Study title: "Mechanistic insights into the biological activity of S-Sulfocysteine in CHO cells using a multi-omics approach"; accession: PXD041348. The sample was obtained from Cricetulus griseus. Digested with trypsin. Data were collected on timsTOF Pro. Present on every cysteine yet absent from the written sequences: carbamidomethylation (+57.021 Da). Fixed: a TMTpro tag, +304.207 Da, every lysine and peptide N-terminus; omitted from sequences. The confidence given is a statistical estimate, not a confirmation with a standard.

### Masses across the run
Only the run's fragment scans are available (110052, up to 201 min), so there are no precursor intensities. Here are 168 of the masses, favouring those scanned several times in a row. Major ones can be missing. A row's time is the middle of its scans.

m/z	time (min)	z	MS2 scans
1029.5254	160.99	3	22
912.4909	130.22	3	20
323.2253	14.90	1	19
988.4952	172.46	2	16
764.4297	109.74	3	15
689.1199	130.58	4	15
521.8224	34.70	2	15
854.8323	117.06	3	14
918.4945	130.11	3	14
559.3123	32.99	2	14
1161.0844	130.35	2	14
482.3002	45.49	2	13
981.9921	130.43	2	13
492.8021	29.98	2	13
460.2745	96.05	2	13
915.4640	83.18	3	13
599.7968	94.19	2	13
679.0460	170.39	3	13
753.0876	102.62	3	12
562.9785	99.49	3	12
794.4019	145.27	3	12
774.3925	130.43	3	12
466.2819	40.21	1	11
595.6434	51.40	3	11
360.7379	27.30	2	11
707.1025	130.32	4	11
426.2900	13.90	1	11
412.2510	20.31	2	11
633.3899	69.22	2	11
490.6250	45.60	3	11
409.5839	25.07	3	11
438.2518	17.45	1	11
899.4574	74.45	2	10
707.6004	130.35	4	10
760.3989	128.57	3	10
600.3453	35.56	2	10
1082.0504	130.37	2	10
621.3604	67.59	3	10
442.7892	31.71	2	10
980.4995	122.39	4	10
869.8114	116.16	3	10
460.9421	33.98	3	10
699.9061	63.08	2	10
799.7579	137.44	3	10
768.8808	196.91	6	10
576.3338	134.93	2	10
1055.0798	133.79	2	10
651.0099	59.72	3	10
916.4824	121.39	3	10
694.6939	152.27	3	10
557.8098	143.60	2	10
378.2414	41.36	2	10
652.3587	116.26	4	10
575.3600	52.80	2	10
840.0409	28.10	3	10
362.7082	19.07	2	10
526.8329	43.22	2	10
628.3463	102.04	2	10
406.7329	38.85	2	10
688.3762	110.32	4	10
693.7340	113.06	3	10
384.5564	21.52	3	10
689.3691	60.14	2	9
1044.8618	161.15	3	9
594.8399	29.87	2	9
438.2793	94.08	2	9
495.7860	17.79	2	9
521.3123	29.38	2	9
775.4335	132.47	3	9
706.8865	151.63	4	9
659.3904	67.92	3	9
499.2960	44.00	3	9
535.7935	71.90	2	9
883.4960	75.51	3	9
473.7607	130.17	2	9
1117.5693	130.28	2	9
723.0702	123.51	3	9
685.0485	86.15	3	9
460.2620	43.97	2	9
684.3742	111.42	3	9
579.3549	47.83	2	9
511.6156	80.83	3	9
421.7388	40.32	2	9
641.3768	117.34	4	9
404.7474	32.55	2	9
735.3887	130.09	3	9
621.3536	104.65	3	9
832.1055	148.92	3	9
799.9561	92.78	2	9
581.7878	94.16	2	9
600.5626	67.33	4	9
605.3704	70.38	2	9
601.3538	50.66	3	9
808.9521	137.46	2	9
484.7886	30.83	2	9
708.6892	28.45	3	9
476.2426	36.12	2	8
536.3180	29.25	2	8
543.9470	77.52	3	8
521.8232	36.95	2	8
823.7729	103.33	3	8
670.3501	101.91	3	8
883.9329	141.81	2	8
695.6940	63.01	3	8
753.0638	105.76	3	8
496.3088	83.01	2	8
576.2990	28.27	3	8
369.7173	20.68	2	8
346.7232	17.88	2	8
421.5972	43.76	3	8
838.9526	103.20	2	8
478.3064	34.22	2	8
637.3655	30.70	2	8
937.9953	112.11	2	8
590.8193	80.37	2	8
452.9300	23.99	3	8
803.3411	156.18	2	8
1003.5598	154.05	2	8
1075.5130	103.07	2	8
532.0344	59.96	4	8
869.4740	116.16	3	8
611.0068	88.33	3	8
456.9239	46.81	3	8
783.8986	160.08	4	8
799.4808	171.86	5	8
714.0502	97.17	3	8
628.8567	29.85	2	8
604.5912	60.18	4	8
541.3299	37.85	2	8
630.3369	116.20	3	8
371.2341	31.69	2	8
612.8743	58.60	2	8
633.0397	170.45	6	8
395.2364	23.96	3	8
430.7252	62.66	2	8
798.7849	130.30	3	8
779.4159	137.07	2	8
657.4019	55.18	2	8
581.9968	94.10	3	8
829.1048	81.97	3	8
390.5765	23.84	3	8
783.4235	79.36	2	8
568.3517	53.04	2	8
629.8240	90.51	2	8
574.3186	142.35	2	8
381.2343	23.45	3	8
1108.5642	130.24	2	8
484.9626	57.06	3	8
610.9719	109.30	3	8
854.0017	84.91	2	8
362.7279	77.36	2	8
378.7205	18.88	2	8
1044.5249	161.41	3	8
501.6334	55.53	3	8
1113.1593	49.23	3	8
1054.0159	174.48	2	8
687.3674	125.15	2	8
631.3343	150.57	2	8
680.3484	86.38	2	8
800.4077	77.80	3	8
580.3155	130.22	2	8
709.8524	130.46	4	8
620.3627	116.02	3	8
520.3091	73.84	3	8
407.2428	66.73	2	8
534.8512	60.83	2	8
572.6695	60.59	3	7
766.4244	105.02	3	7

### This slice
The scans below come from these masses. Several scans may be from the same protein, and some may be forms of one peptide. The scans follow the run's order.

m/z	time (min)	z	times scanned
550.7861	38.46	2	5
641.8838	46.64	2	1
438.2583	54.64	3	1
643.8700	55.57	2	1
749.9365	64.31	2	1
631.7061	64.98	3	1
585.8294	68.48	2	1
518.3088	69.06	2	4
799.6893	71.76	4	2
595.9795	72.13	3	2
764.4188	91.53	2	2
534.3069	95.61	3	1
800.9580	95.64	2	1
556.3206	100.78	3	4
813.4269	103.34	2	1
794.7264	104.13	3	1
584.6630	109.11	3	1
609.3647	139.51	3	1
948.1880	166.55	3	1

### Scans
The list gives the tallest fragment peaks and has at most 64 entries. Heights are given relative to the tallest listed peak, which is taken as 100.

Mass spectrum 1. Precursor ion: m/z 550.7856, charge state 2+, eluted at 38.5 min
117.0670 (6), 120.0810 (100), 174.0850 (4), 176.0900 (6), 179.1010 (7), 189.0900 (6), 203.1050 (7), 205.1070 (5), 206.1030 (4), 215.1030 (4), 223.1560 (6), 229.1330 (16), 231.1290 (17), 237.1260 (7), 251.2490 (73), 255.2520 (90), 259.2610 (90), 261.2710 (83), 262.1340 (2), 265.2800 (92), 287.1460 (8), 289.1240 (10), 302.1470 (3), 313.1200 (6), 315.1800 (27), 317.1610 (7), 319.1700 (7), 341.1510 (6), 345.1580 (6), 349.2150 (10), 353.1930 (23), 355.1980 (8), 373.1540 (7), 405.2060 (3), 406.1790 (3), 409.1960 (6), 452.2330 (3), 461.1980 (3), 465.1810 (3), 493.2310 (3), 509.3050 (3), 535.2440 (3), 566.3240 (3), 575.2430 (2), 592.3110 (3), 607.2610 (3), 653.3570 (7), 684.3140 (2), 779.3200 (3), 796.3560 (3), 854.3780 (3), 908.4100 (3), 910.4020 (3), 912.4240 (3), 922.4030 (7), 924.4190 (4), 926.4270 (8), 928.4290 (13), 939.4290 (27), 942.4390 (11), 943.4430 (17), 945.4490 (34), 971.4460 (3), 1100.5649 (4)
Fragment matches: 319.1700 [y3]; 535.2440 [y5]; 509.3050 [b2]; 566.3240 [b3]; 653.3570 [b4]; 302.1470 [y3-NH3]; 575.2430 [y6-NH3]; 1100.5649 [precursor]; 120.0810 [Imm-F]
Proposed peptide: GFGSEGSR
Confidence: 90%
Protein: RNA-binding protein 8A (Rbm8a, A0A9J7F3I2)

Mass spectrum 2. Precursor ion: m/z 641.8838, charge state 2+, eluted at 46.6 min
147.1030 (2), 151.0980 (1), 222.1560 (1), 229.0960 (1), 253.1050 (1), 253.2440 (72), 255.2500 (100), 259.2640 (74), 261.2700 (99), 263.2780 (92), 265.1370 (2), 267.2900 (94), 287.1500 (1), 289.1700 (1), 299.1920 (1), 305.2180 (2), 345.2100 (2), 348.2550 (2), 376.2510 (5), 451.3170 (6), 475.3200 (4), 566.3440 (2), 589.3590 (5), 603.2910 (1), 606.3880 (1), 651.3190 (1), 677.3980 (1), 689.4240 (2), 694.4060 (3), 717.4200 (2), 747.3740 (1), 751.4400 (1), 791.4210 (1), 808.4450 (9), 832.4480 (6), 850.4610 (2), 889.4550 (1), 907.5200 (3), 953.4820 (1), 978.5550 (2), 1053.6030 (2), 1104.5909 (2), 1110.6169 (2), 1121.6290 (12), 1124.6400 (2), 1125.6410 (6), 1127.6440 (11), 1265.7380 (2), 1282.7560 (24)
Fragment matches: 451.3170 [y1]; 566.3440 [y2]; 694.4060 [y3]; 808.4450 [y5]; 475.3200 [b2]; 589.3590 [b4]; 717.4200 [b5]; 832.4480 [b6]; 791.4210 [y5-NH3]; 689.4240 [a5]; 1282.7560 [precursor]
Proposed peptide: VAGGQDK
Confidence: 65%
Alternative assignments: VGAGQDK [10%]

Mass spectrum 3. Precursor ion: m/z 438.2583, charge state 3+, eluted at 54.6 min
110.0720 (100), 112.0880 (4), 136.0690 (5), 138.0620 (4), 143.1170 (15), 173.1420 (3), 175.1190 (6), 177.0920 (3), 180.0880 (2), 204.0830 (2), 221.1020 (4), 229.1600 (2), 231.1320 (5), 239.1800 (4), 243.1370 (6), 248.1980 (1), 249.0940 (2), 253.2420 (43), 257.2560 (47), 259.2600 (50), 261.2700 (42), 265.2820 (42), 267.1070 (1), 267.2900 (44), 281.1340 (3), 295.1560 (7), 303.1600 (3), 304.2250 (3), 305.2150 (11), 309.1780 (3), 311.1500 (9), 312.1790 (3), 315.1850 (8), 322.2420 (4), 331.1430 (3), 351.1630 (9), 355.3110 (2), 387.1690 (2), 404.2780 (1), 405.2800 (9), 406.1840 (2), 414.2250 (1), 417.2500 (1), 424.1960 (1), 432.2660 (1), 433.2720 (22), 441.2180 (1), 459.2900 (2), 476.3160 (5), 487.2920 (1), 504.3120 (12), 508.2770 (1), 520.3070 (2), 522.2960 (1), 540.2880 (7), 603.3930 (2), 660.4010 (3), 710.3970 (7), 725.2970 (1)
Fragment matches: 175.1190 [y1]; 312.1790 [y2]; 441.2180 [y3]; 540.2880 [y4]; 710.3970 [y6]; 433.2720 [b1]; 504.3120 [b2]; 660.4010 [b4]; 295.1560 [y2-NH3]; 424.1960 [y3-NH3]; 487.2920 [b2-NH3]; 405.2800 [a1]; 476.3160 [a2]; 110.0720 [Imm-H]; 112.0880 [Imm-R-NH3]; 305.2150 [tag ion]
Proposed peptide: QAVGLVEHR
Confidence: 99%
Protein: Protein NNX3 (A0A8C2MPK4)

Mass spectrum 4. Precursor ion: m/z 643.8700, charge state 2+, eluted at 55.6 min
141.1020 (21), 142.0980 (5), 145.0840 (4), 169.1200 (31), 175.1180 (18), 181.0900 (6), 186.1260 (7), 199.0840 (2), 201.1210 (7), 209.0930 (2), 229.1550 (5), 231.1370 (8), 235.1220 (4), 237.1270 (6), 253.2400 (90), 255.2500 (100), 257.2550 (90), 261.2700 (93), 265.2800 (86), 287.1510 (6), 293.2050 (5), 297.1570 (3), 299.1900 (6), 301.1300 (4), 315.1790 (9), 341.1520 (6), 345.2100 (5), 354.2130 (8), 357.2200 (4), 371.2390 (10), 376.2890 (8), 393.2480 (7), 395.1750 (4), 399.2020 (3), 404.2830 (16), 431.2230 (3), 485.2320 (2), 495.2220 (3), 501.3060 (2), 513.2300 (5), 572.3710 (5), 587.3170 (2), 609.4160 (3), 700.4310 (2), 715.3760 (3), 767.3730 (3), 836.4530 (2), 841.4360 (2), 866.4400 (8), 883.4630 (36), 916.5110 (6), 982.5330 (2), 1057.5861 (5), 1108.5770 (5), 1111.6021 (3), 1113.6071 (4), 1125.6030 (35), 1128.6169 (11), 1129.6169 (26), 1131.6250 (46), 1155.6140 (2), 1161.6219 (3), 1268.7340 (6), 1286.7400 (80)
Fragment matches: 175.1180 [y1]; 371.2390 [y3]; 587.3170 [y5]; 715.3760 [y6]; 883.4630 [y8]; 404.2830 [b1]; 572.3710 [b3]; 700.4310 [b4]; 916.5110 [b6]; 354.2130 [y3-NH3]; 866.4400 [y8-NH3]; 376.2890 [a1]; 1286.7400 [precursor]
Proposed peptide: VPAQSEPVR
Confidence: 90%
Protein: Vasodilator-stimulated phosphoprotein (Vasp, A0A8C2LPS6)

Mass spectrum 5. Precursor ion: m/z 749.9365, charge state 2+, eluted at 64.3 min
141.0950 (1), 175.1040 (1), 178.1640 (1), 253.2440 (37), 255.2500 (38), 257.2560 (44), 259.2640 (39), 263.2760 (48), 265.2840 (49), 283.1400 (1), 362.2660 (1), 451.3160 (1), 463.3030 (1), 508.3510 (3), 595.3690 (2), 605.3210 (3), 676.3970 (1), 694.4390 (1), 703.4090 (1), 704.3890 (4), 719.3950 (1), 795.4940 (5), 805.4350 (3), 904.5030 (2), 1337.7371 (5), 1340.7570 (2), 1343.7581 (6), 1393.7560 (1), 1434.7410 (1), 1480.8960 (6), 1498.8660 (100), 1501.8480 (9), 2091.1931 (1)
Fragment matches: 451.3160 [y1]; 595.3690 [y3]; 694.4390 [y4]; 795.4940 [y5]; 605.3210 [b3]; 704.3890 [b4]; 805.4350 [b5]; 904.5030 [b6]; 676.3970 [a4]; 1498.8660 [precursor]
Proposed peptide: GENVTVSGK
Confidence: 90%
Protein: Palmitoyltransferase (Zdhhc20, A0A8C2M959)

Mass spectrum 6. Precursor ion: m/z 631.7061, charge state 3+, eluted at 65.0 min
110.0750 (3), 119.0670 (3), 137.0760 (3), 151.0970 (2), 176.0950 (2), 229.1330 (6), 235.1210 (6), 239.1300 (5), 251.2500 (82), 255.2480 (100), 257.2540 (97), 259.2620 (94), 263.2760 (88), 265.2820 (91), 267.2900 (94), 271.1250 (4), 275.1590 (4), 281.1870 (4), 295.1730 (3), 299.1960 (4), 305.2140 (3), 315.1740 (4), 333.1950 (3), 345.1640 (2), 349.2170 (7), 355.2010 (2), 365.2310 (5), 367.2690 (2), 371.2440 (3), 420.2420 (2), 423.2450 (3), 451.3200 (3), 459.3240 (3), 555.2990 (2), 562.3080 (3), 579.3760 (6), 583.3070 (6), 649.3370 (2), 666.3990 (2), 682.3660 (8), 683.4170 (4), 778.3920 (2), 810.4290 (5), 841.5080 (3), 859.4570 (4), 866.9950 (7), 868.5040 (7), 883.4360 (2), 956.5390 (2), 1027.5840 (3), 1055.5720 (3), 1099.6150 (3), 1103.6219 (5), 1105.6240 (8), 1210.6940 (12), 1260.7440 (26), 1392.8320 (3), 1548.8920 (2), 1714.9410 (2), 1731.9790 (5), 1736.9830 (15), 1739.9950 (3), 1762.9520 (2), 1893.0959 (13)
Fragment matches: 683.4170 [y6]; 666.3990 [y9++]; 562.3080 [b2]; 649.3370 [b3]; 778.3920 [b4]; 1210.6940 [b5]; 1548.8920 [b8]; 229.1330 [y2-NH3]; 1893.0959 [precursor]; 305.2140 [tag ion]
Proposed peptide: QESEKPLQVAR
Confidence: 90%
Protein: Myeloid differentiation primary response protein MyD88 (Myd88, G3HQV3)

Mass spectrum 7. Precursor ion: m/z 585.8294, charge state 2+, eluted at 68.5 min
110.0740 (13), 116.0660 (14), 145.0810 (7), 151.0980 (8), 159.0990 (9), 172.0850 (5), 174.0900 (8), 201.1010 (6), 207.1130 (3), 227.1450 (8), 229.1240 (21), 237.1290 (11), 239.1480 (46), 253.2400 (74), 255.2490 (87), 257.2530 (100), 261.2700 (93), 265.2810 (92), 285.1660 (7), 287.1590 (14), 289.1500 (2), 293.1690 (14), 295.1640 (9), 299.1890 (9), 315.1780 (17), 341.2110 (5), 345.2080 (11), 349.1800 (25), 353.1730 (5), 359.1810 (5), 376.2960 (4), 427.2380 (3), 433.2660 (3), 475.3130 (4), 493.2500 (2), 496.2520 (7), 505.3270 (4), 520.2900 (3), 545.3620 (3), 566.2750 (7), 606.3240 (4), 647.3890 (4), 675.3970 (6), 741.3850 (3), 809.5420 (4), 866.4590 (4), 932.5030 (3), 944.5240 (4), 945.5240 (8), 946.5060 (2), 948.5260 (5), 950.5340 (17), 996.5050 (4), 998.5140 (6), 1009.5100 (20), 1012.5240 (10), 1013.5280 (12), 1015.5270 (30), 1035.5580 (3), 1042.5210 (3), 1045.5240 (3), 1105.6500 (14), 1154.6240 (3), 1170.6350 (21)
Fragment matches: 349.1800 [y3]; 496.2520 [y4]; 475.3130 [b2]; 675.3970 [b4]
Proposed peptide: VAAEFSSR
Confidence: 90%
Protein: Vacuolar protein sorting-associated protein 52 homolog (Vps52, A0A8C2M3P1)

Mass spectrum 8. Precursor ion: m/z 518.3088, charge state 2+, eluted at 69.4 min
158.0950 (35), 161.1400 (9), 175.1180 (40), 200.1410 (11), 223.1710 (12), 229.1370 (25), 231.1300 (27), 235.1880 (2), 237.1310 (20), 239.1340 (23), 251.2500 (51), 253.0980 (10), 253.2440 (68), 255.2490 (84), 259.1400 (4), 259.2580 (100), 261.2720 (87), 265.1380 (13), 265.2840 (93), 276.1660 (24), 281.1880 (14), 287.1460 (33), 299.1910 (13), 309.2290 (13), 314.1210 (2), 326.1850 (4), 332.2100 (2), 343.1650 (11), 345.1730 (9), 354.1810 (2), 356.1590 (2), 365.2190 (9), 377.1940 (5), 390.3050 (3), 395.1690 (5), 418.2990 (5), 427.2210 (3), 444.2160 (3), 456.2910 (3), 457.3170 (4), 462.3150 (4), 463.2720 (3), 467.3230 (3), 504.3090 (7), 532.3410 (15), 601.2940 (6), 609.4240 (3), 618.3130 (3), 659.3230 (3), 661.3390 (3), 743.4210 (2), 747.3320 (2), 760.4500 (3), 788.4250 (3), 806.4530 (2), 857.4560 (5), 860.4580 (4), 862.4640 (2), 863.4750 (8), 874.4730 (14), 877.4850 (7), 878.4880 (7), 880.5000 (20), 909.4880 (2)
Fragment matches: -
Proposed peptide: no reliable match

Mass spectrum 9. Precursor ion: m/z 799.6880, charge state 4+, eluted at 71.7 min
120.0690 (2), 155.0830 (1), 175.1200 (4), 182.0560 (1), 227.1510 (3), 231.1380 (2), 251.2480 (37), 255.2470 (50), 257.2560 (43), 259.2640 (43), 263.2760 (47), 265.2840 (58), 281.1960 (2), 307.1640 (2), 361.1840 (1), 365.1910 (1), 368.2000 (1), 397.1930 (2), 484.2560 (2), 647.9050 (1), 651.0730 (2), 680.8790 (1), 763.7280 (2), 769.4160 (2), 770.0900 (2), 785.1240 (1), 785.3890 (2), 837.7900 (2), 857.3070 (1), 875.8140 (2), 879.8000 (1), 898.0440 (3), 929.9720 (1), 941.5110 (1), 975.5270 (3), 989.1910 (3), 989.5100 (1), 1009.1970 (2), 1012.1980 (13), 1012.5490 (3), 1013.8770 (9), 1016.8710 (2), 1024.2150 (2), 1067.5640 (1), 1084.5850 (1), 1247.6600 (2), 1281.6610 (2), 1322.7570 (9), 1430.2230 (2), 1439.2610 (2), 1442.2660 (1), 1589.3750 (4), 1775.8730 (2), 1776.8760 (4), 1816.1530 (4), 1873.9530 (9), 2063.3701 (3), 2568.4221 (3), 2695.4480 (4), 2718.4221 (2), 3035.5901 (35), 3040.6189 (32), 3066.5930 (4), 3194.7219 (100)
Fragment matches: 175.1200 [y1]; 1776.8760 [y13]; 1873.9530 [y14]; 769.4160 [y15+++]
Proposed peptide: ATQVGEKPPKDESASEEPEVR
Confidence: 60%
Protein: Vasodilator-stimulated phosphoprotein (Vasp, A0A8C2LPS6), if the peptide is right

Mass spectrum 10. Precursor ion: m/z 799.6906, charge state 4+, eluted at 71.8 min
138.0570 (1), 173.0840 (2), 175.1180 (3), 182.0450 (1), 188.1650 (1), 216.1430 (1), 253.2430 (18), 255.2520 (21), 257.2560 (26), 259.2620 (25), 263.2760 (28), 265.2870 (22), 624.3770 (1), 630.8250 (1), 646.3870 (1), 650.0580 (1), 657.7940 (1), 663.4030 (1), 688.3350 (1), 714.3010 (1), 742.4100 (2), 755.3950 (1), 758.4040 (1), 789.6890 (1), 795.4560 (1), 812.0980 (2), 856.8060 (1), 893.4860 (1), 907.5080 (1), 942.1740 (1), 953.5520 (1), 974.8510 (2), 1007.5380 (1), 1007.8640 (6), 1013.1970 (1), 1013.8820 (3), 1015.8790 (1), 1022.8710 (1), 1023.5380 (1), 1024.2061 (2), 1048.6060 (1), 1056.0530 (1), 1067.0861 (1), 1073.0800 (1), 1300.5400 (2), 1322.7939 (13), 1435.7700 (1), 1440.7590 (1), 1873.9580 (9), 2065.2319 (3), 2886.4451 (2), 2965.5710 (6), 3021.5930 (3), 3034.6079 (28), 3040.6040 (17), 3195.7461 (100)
Fragment matches: 175.1180 [y1]; 1873.9580 [y14]; 1322.7939 [b7]; 974.8510 [b19+++]; 3021.5930 [b20]; 1007.8640 [b20+++]
Proposed peptide: ATQVGEKPPKDESASEEPEVR
Confidence: 60%
Protein: Vasodilator-stimulated phosphoprotein (Vasp, A0A8C2LPS6), if the peptide is right

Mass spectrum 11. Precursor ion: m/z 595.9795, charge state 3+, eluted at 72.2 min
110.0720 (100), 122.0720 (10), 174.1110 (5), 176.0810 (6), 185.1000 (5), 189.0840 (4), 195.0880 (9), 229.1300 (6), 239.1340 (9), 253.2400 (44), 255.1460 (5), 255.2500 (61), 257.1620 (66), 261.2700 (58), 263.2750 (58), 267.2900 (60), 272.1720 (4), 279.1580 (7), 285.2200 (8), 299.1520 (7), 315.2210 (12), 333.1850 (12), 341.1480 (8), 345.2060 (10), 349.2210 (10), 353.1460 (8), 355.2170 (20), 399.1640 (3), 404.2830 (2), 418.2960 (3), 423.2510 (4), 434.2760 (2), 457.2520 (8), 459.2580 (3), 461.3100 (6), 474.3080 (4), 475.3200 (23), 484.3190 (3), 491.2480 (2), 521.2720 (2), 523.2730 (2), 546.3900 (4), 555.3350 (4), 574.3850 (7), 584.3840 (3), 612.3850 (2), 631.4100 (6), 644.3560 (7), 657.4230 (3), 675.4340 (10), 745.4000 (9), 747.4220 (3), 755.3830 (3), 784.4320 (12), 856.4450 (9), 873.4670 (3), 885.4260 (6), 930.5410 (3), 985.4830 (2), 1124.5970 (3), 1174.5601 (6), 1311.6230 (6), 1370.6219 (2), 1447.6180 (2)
Fragment matches: 272.1720 [y2]; 484.3190 [y4]; 644.3560 [y5]; 745.4000 [y6]; 873.4670 [y7]; 1174.5601 [y10]; 1311.6230 [y11]; 418.2960 [b1]; 475.3200 [b2]; 612.3850 [b3]; 784.4320 [b5]; 521.2720 [b7++]; 255.1460 [y2-NH3]; 856.4450 [y7-NH3]; 985.4830 [y8-NH3]; 584.3840 [a3]; 110.0720 [Imm-H]
Proposed peptide: LGHGDEQTCLVPR
Confidence: 99%
Protein: Inhibitor of Bruton tyrosine kinase (LOC100751546, A0A9J7FRT4)

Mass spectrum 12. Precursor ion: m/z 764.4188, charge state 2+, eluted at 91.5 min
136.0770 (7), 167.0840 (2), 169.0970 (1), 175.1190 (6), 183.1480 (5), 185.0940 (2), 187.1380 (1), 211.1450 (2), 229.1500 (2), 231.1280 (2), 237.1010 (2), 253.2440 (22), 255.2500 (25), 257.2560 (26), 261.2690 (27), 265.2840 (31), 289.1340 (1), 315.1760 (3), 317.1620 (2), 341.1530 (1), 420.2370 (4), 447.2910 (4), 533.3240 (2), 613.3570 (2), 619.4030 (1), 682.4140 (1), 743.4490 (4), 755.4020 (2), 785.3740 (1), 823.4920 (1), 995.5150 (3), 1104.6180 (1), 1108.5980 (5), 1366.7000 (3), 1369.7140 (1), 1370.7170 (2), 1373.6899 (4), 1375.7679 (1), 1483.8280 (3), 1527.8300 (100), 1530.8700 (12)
Fragment matches: 175.1190 [y1]; 785.3740 [y7]; 995.5150 [y9]; 1108.5980 [y10]; 420.2370 [b1]; 533.3240 [b2]; 743.4490 [b4]; 315.1760 [y3-H2O]; 755.4020 [precursor-H2O++]; 1527.8300 [precursor]; 136.0770 [Imm-Y]
Proposed peptide: DLPIYTTSASR
Confidence: 90%
Protein: Palmitoyltransferase (Zdhhc20, A0A8C2M959)

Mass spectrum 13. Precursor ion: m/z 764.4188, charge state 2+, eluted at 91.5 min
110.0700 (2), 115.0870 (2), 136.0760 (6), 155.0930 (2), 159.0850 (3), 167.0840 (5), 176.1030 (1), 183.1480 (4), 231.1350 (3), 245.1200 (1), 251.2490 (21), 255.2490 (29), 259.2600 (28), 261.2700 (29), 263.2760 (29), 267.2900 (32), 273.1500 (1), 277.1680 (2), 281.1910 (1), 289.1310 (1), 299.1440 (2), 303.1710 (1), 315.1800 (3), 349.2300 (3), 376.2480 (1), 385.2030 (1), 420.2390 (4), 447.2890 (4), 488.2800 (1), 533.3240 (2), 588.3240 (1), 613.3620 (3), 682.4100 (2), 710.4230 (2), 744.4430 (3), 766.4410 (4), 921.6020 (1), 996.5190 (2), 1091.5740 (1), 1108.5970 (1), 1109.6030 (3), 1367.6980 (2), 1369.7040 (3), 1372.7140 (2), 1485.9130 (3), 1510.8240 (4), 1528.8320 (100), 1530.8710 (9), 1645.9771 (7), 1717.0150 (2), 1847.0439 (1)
The same precursor as scan 12 and at about the same time. Shared peaks include scan 12's b1, b2 and y10.
Fragment matches: 1108.5970 [y10]; 420.2390 [b1]; 533.3240 [b2]; 245.1200 [y2-NH3]; 315.1800 [y3-H2O]; 1091.5740 [y10-NH3]; 136.0760 [Imm-Y]
Proposed peptide: DLPIYTTSASR
Confidence: 60%
Protein: Palmitoyltransferase (Zdhhc20, A0A8C2M959), if the peptide is right

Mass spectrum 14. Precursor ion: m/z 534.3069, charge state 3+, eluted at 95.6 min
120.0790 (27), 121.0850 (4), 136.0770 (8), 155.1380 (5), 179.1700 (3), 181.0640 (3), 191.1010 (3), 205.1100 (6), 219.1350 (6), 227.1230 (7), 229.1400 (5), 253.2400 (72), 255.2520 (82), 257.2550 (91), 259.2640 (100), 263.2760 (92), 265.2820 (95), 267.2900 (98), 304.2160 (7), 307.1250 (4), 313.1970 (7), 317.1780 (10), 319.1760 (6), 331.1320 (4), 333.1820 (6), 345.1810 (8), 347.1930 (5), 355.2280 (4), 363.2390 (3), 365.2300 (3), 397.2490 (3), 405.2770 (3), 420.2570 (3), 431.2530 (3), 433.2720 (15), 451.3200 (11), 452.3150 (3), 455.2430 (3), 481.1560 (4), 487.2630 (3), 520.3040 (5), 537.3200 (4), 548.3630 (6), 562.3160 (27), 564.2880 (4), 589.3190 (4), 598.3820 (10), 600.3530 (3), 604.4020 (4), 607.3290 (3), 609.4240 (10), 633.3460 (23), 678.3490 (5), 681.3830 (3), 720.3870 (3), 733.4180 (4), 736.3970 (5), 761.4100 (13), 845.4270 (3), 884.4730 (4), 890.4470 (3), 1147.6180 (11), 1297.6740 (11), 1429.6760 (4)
Fragment matches: 451.3200 [y1]; 598.3820 [y2]; 520.3040 [y6++]; 433.2720 [b1]; 562.3160 [b2]; 633.3460 [b3]; 761.4100 [b4]; 890.4470 [b5]; 405.2770 [a1]; 733.4180 [a4]; 120.0790 [Imm-F]
Proposed peptide: QEAQELFK
Confidence: 90%
Protein: Crooked neck-like protein 1 (Crnkl1, G3GVV2)

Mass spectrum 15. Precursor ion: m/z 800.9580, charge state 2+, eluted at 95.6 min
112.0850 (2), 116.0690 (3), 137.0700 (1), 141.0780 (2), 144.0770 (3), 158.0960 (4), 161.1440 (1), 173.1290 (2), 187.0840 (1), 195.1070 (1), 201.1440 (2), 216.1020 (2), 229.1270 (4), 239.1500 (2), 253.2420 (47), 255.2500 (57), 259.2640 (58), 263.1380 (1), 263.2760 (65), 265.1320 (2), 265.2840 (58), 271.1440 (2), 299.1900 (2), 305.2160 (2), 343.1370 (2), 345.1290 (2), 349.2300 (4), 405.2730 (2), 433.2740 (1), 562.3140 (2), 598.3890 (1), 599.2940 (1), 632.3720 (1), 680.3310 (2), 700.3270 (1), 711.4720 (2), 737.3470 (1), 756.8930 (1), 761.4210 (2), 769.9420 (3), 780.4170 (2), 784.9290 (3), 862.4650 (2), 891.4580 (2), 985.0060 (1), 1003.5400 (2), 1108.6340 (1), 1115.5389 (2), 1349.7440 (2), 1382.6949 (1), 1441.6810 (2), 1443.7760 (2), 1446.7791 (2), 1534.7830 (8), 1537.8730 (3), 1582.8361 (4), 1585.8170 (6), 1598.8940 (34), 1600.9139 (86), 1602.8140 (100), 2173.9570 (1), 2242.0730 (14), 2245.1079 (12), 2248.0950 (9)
The same neutral mass as scan 14, at another charge and at about the same time. Shared peaks include scan 14's b1, b2 and y2.
Fragment matches: 598.3890 [y2]; 711.4720 [y3]; 433.2740 [b1]; 562.3140 [b2]; 1003.5400 [b6]; 1600.9139 [precursor]; 305.2160 [tag ion]
Proposed peptide: QEAQELFK
Confidence: 90%
Protein: Crooked neck-like protein 1 (Crnkl1, G3GVV2)

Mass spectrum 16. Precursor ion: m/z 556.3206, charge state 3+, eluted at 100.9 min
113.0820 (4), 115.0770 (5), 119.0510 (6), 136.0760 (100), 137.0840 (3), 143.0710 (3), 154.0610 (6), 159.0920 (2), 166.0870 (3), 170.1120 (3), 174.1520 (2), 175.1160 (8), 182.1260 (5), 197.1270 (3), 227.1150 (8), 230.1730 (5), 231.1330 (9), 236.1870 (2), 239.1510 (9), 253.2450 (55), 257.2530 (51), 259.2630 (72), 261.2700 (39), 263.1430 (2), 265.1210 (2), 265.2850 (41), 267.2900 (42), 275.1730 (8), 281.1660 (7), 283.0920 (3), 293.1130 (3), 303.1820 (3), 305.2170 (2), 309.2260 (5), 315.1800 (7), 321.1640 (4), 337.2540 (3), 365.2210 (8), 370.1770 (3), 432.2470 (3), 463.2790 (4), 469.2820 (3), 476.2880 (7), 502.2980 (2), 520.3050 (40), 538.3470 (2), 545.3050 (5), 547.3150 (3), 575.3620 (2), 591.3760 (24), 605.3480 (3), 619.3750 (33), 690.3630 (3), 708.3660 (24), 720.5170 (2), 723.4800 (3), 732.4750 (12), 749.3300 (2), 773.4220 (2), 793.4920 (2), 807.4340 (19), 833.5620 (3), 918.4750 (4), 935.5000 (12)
Fragment matches: 175.1160 [y1]; 303.1820 [y2]; 545.3050 [y4]; 708.3660 [y5]; 807.4340 [y6]; 935.5000 [y7]; 463.2790 [b2]; 520.3050 [b3]; 619.3750 [b4]; 690.3630 [y5-H2O]; 918.4750 [y7-NH3]; 502.2980 [b3-H2O]; 591.3760 [a4]; 136.0760 [Imm-Y]; 305.2170 [tag ion]
Proposed peptide: GTGVIQVYEIQR
Confidence: 99%
Protein: Dynein axonemal assembly factor 10 (Dnaaf10, G3HEG2)

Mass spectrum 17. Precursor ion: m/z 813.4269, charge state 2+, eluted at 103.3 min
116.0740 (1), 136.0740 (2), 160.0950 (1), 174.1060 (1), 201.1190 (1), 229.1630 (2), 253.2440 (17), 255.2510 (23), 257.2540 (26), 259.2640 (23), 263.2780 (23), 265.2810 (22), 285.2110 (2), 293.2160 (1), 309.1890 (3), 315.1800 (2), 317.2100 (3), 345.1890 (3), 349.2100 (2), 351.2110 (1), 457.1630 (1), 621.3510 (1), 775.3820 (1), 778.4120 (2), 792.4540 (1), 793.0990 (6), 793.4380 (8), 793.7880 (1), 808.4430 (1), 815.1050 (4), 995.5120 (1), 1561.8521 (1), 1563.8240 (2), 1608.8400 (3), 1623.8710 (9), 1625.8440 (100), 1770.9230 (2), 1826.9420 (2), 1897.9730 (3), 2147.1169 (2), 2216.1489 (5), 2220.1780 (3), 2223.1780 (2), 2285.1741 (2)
Fragment matches: 778.4120 [b5]; 1625.8440 [precursor]
Proposed peptide: ASVESLSQDVMR
Confidence: 50%
Protein: Vacuolar protein sorting-associated protein 52 homolog (Vps52, A0A8C2M3P1), if the peptide is right

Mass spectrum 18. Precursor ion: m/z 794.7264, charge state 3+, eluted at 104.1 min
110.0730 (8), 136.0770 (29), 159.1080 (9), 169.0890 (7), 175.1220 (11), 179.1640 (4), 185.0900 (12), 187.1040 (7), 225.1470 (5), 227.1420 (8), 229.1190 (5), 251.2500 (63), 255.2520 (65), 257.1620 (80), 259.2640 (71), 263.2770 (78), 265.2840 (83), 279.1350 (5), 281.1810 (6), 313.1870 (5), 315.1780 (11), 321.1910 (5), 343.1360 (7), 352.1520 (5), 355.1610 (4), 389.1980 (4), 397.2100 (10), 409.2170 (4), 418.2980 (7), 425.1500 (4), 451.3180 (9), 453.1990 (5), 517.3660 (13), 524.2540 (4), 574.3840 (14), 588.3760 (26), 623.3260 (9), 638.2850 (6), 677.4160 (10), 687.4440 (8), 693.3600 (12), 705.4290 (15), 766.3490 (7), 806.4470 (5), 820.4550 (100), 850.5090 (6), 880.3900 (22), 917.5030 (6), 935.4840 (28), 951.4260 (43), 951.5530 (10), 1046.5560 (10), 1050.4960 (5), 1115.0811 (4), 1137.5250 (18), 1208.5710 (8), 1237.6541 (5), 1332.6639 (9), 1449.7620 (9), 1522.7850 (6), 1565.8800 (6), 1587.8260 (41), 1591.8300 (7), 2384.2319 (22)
Fragment matches: 175.1220 [y1]; 409.2170 [y3]; 524.2540 [y4]; 638.2850 [y5]; 766.3490 [y6]; 880.3900 [y7]; 951.4260 [y8]; 1050.4960 [y9]; 1137.5250 [y10]; 1208.5710 [y11]; 418.2980 [b1]; 517.3660 [b2]; 574.3840 [b3]; 705.4290 [b4]; 820.4550 [b5]; 917.5030 [b6]; 1046.5560 [b7]; 1332.6639 [b10]; 355.1610 [PEQ internal]; 136.0770 [Imm-Y]
Proposed peptide: LVGMDPEQASVANQNDYAR
Confidence: 99%
Protein: Palmitoyltransferase (Zdhhc20, A0A8C2M959)

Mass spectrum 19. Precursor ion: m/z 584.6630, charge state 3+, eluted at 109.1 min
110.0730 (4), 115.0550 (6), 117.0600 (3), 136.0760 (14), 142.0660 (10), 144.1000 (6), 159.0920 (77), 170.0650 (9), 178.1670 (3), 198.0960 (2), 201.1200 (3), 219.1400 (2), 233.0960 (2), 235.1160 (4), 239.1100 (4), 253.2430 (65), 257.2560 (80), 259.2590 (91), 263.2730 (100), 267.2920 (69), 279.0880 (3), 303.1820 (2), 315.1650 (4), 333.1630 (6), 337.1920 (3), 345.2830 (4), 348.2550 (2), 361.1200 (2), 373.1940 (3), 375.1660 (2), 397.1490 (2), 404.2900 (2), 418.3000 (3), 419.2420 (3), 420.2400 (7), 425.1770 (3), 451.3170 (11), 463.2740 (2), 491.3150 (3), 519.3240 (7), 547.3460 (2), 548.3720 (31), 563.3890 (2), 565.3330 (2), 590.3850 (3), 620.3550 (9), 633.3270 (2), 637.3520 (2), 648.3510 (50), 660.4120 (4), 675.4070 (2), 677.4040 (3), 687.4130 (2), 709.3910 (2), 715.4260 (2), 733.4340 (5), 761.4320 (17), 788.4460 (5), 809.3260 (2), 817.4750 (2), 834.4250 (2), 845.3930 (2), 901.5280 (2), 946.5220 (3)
Fragment matches: 451.3170 [y1]; 548.3720 [y2]; 677.4040 [y3]; 420.2400 [b1]; 648.3510 [b3]; 761.4320 [b4]; 788.4460 [y4-NH3]; 491.3150 [a2]; 620.3550 [a3]; 733.4340 [a4]; 159.0920 [Imm-W]
Proposed peptide: DVEIWQEPK
Confidence: 70%
Protein: NADH dehydrogenase [ubiquinone] 1 alpha subcomplex assembly factor 4 (LOC103163790, A0A9J7H1X5), if the peptide is right

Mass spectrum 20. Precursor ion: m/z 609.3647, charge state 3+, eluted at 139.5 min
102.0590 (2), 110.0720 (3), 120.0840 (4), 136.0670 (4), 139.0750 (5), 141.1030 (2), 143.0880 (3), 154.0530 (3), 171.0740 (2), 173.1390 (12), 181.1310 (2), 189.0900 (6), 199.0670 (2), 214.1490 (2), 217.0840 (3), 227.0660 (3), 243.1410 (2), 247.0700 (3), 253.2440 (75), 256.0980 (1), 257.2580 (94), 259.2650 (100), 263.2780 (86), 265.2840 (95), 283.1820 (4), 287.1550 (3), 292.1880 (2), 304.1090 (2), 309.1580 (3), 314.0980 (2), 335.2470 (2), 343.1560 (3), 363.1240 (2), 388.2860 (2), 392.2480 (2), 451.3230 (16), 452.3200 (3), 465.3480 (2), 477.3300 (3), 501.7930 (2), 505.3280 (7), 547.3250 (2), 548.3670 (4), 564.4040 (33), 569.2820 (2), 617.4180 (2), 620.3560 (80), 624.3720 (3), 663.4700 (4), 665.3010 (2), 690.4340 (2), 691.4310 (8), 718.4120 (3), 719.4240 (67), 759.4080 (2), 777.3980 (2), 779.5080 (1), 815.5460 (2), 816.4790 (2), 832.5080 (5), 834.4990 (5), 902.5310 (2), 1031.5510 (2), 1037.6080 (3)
Fragment matches: 451.3230 [y1]; 564.4040 [y2]; 663.4700 [y3]; 392.2480 [b1]; 505.3280 [b2]; 620.3560 [b3]; 719.4240 [b4]; 832.5080 [b5]; 477.3300 [a2]; 691.4310 [a4]
Proposed peptide: SLDVLSEDVLK
Confidence: 99%
Protein: Inhibitor of Bruton tyrosine kinase (LOC100751546, A0A9J7FRT4)

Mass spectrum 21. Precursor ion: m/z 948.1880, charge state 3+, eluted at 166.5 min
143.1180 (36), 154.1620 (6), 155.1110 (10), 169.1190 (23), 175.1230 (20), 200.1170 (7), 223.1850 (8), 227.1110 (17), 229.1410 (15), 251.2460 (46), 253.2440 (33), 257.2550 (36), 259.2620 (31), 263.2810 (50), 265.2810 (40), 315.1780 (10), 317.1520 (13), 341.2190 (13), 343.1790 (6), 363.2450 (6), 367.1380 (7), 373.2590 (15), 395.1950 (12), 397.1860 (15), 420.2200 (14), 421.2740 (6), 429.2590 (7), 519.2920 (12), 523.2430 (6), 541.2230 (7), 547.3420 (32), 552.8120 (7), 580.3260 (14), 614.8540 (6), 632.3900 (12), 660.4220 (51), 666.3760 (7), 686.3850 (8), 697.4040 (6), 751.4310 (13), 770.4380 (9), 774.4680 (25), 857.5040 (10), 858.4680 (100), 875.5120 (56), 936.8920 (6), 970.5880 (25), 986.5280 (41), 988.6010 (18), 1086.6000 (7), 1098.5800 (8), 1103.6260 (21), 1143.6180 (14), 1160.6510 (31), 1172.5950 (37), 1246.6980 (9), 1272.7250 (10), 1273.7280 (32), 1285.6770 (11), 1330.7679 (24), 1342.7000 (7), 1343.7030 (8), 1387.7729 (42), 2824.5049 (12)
Fragment matches: 420.2200 [y4]; 519.2920 [y5]; 858.4680 [y8]; 986.5280 [y10]; 1172.5950 [y12]; 1285.6770 [y13]; 1342.7000 [y14]; 547.3420 [b2]; 660.4220 [b3]; 774.4680 [b4]; 875.5120 [b5]; 988.6010 [b6]; 1103.6260 [b7]; 1160.6510 [b8]; 1273.7280 [b9]; 1330.7679 [b10]; 1387.7729 [b11]; 857.5040 [b5-H2O]; 970.5880 [b6-H2O]; 1086.6000 [b7-NH3]; 1143.6180 [b8-NH3]; 341.2190 [IIN internal]; 1343.7030 [y14 13C]
Proposed peptide: EIINTIDGIGGLGIGEGAPEIVTGSR
Confidence: 99%
Protein: Dynein axonemal assembly factor 10 (Dnaaf10, G3HEG2)

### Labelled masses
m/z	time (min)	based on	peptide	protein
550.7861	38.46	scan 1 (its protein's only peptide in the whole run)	GFGSEGSR	Rbm8a (rests on one peptide)
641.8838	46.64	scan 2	VAGGQDK (uncertain)	-
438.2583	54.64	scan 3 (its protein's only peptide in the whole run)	QAVGLVEHR	Protein NNX3 (A0A8C2MPK4) (rests on one peptide)
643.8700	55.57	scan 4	VPAQSEPVR	Vasp
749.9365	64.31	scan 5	GENVTVSGK	Zdhhc20
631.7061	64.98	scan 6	QESEKPLQVAR	Myd88
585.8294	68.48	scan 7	VAAEFSSR	Vps52
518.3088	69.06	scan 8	unlabelled	-
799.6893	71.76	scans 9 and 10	ATQVGEKPPKDESASEEPEVR (uncertain)	Vasp, if the peptide is right
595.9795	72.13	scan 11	LGHGDEQTCLVPR	Inhibitor of Bruton tyrosine kinase (A0A9J7FRT4)
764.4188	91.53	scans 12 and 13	DLPIYTTSASR	Zdhhc20
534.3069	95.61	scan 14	QEAQELFK	Crnkl1
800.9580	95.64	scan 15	QEAQELFK	Crnkl1
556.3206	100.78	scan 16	GTGVIQVYEIQR	Dnaaf10
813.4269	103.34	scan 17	ASVESLSQDVMR (only a guess)	Vps52, if the peptide is right
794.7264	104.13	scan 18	LVGMDPEQASVANQNDYAR	Zdhhc20
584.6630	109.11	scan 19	DVEIWQEPK (uncertain)	NADH dehydrogenase [ubiquinone] 1 alpha subcomplex assembly factor 4 (A0A9J7H1X5), if the peptide is right
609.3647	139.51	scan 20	SLDVLSEDVLK	Inhibitor of Bruton tyrosine kinase (A0A9J7FRT4)
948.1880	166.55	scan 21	EIINTIDGIGGLGIGEGAPEIVTGSR	Dnaaf10

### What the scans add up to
- Scans 5, 12 and 18: 3 peptides of Palmitoyltransferase (Zdhhc20, A0A8C2M959). These scans cover residues 46-54, 122-132 and 305-323 of its 374 residues. Scan 13 may belong here too.
- Scans 11 and 20: 2 peptides of Inhibitor of Bruton tyrosine kinase (LOC100751546, A0A9J7FRT4). These scans cover residues 210-222 and 913-923 of its 1356 residues.
- Scans 16 and 21: 2 peptides of Dynein axonemal assembly factor 10 (Dnaaf10, G3HEG2). These scans cover residues 42-53 and 112-137 of its 357 residues.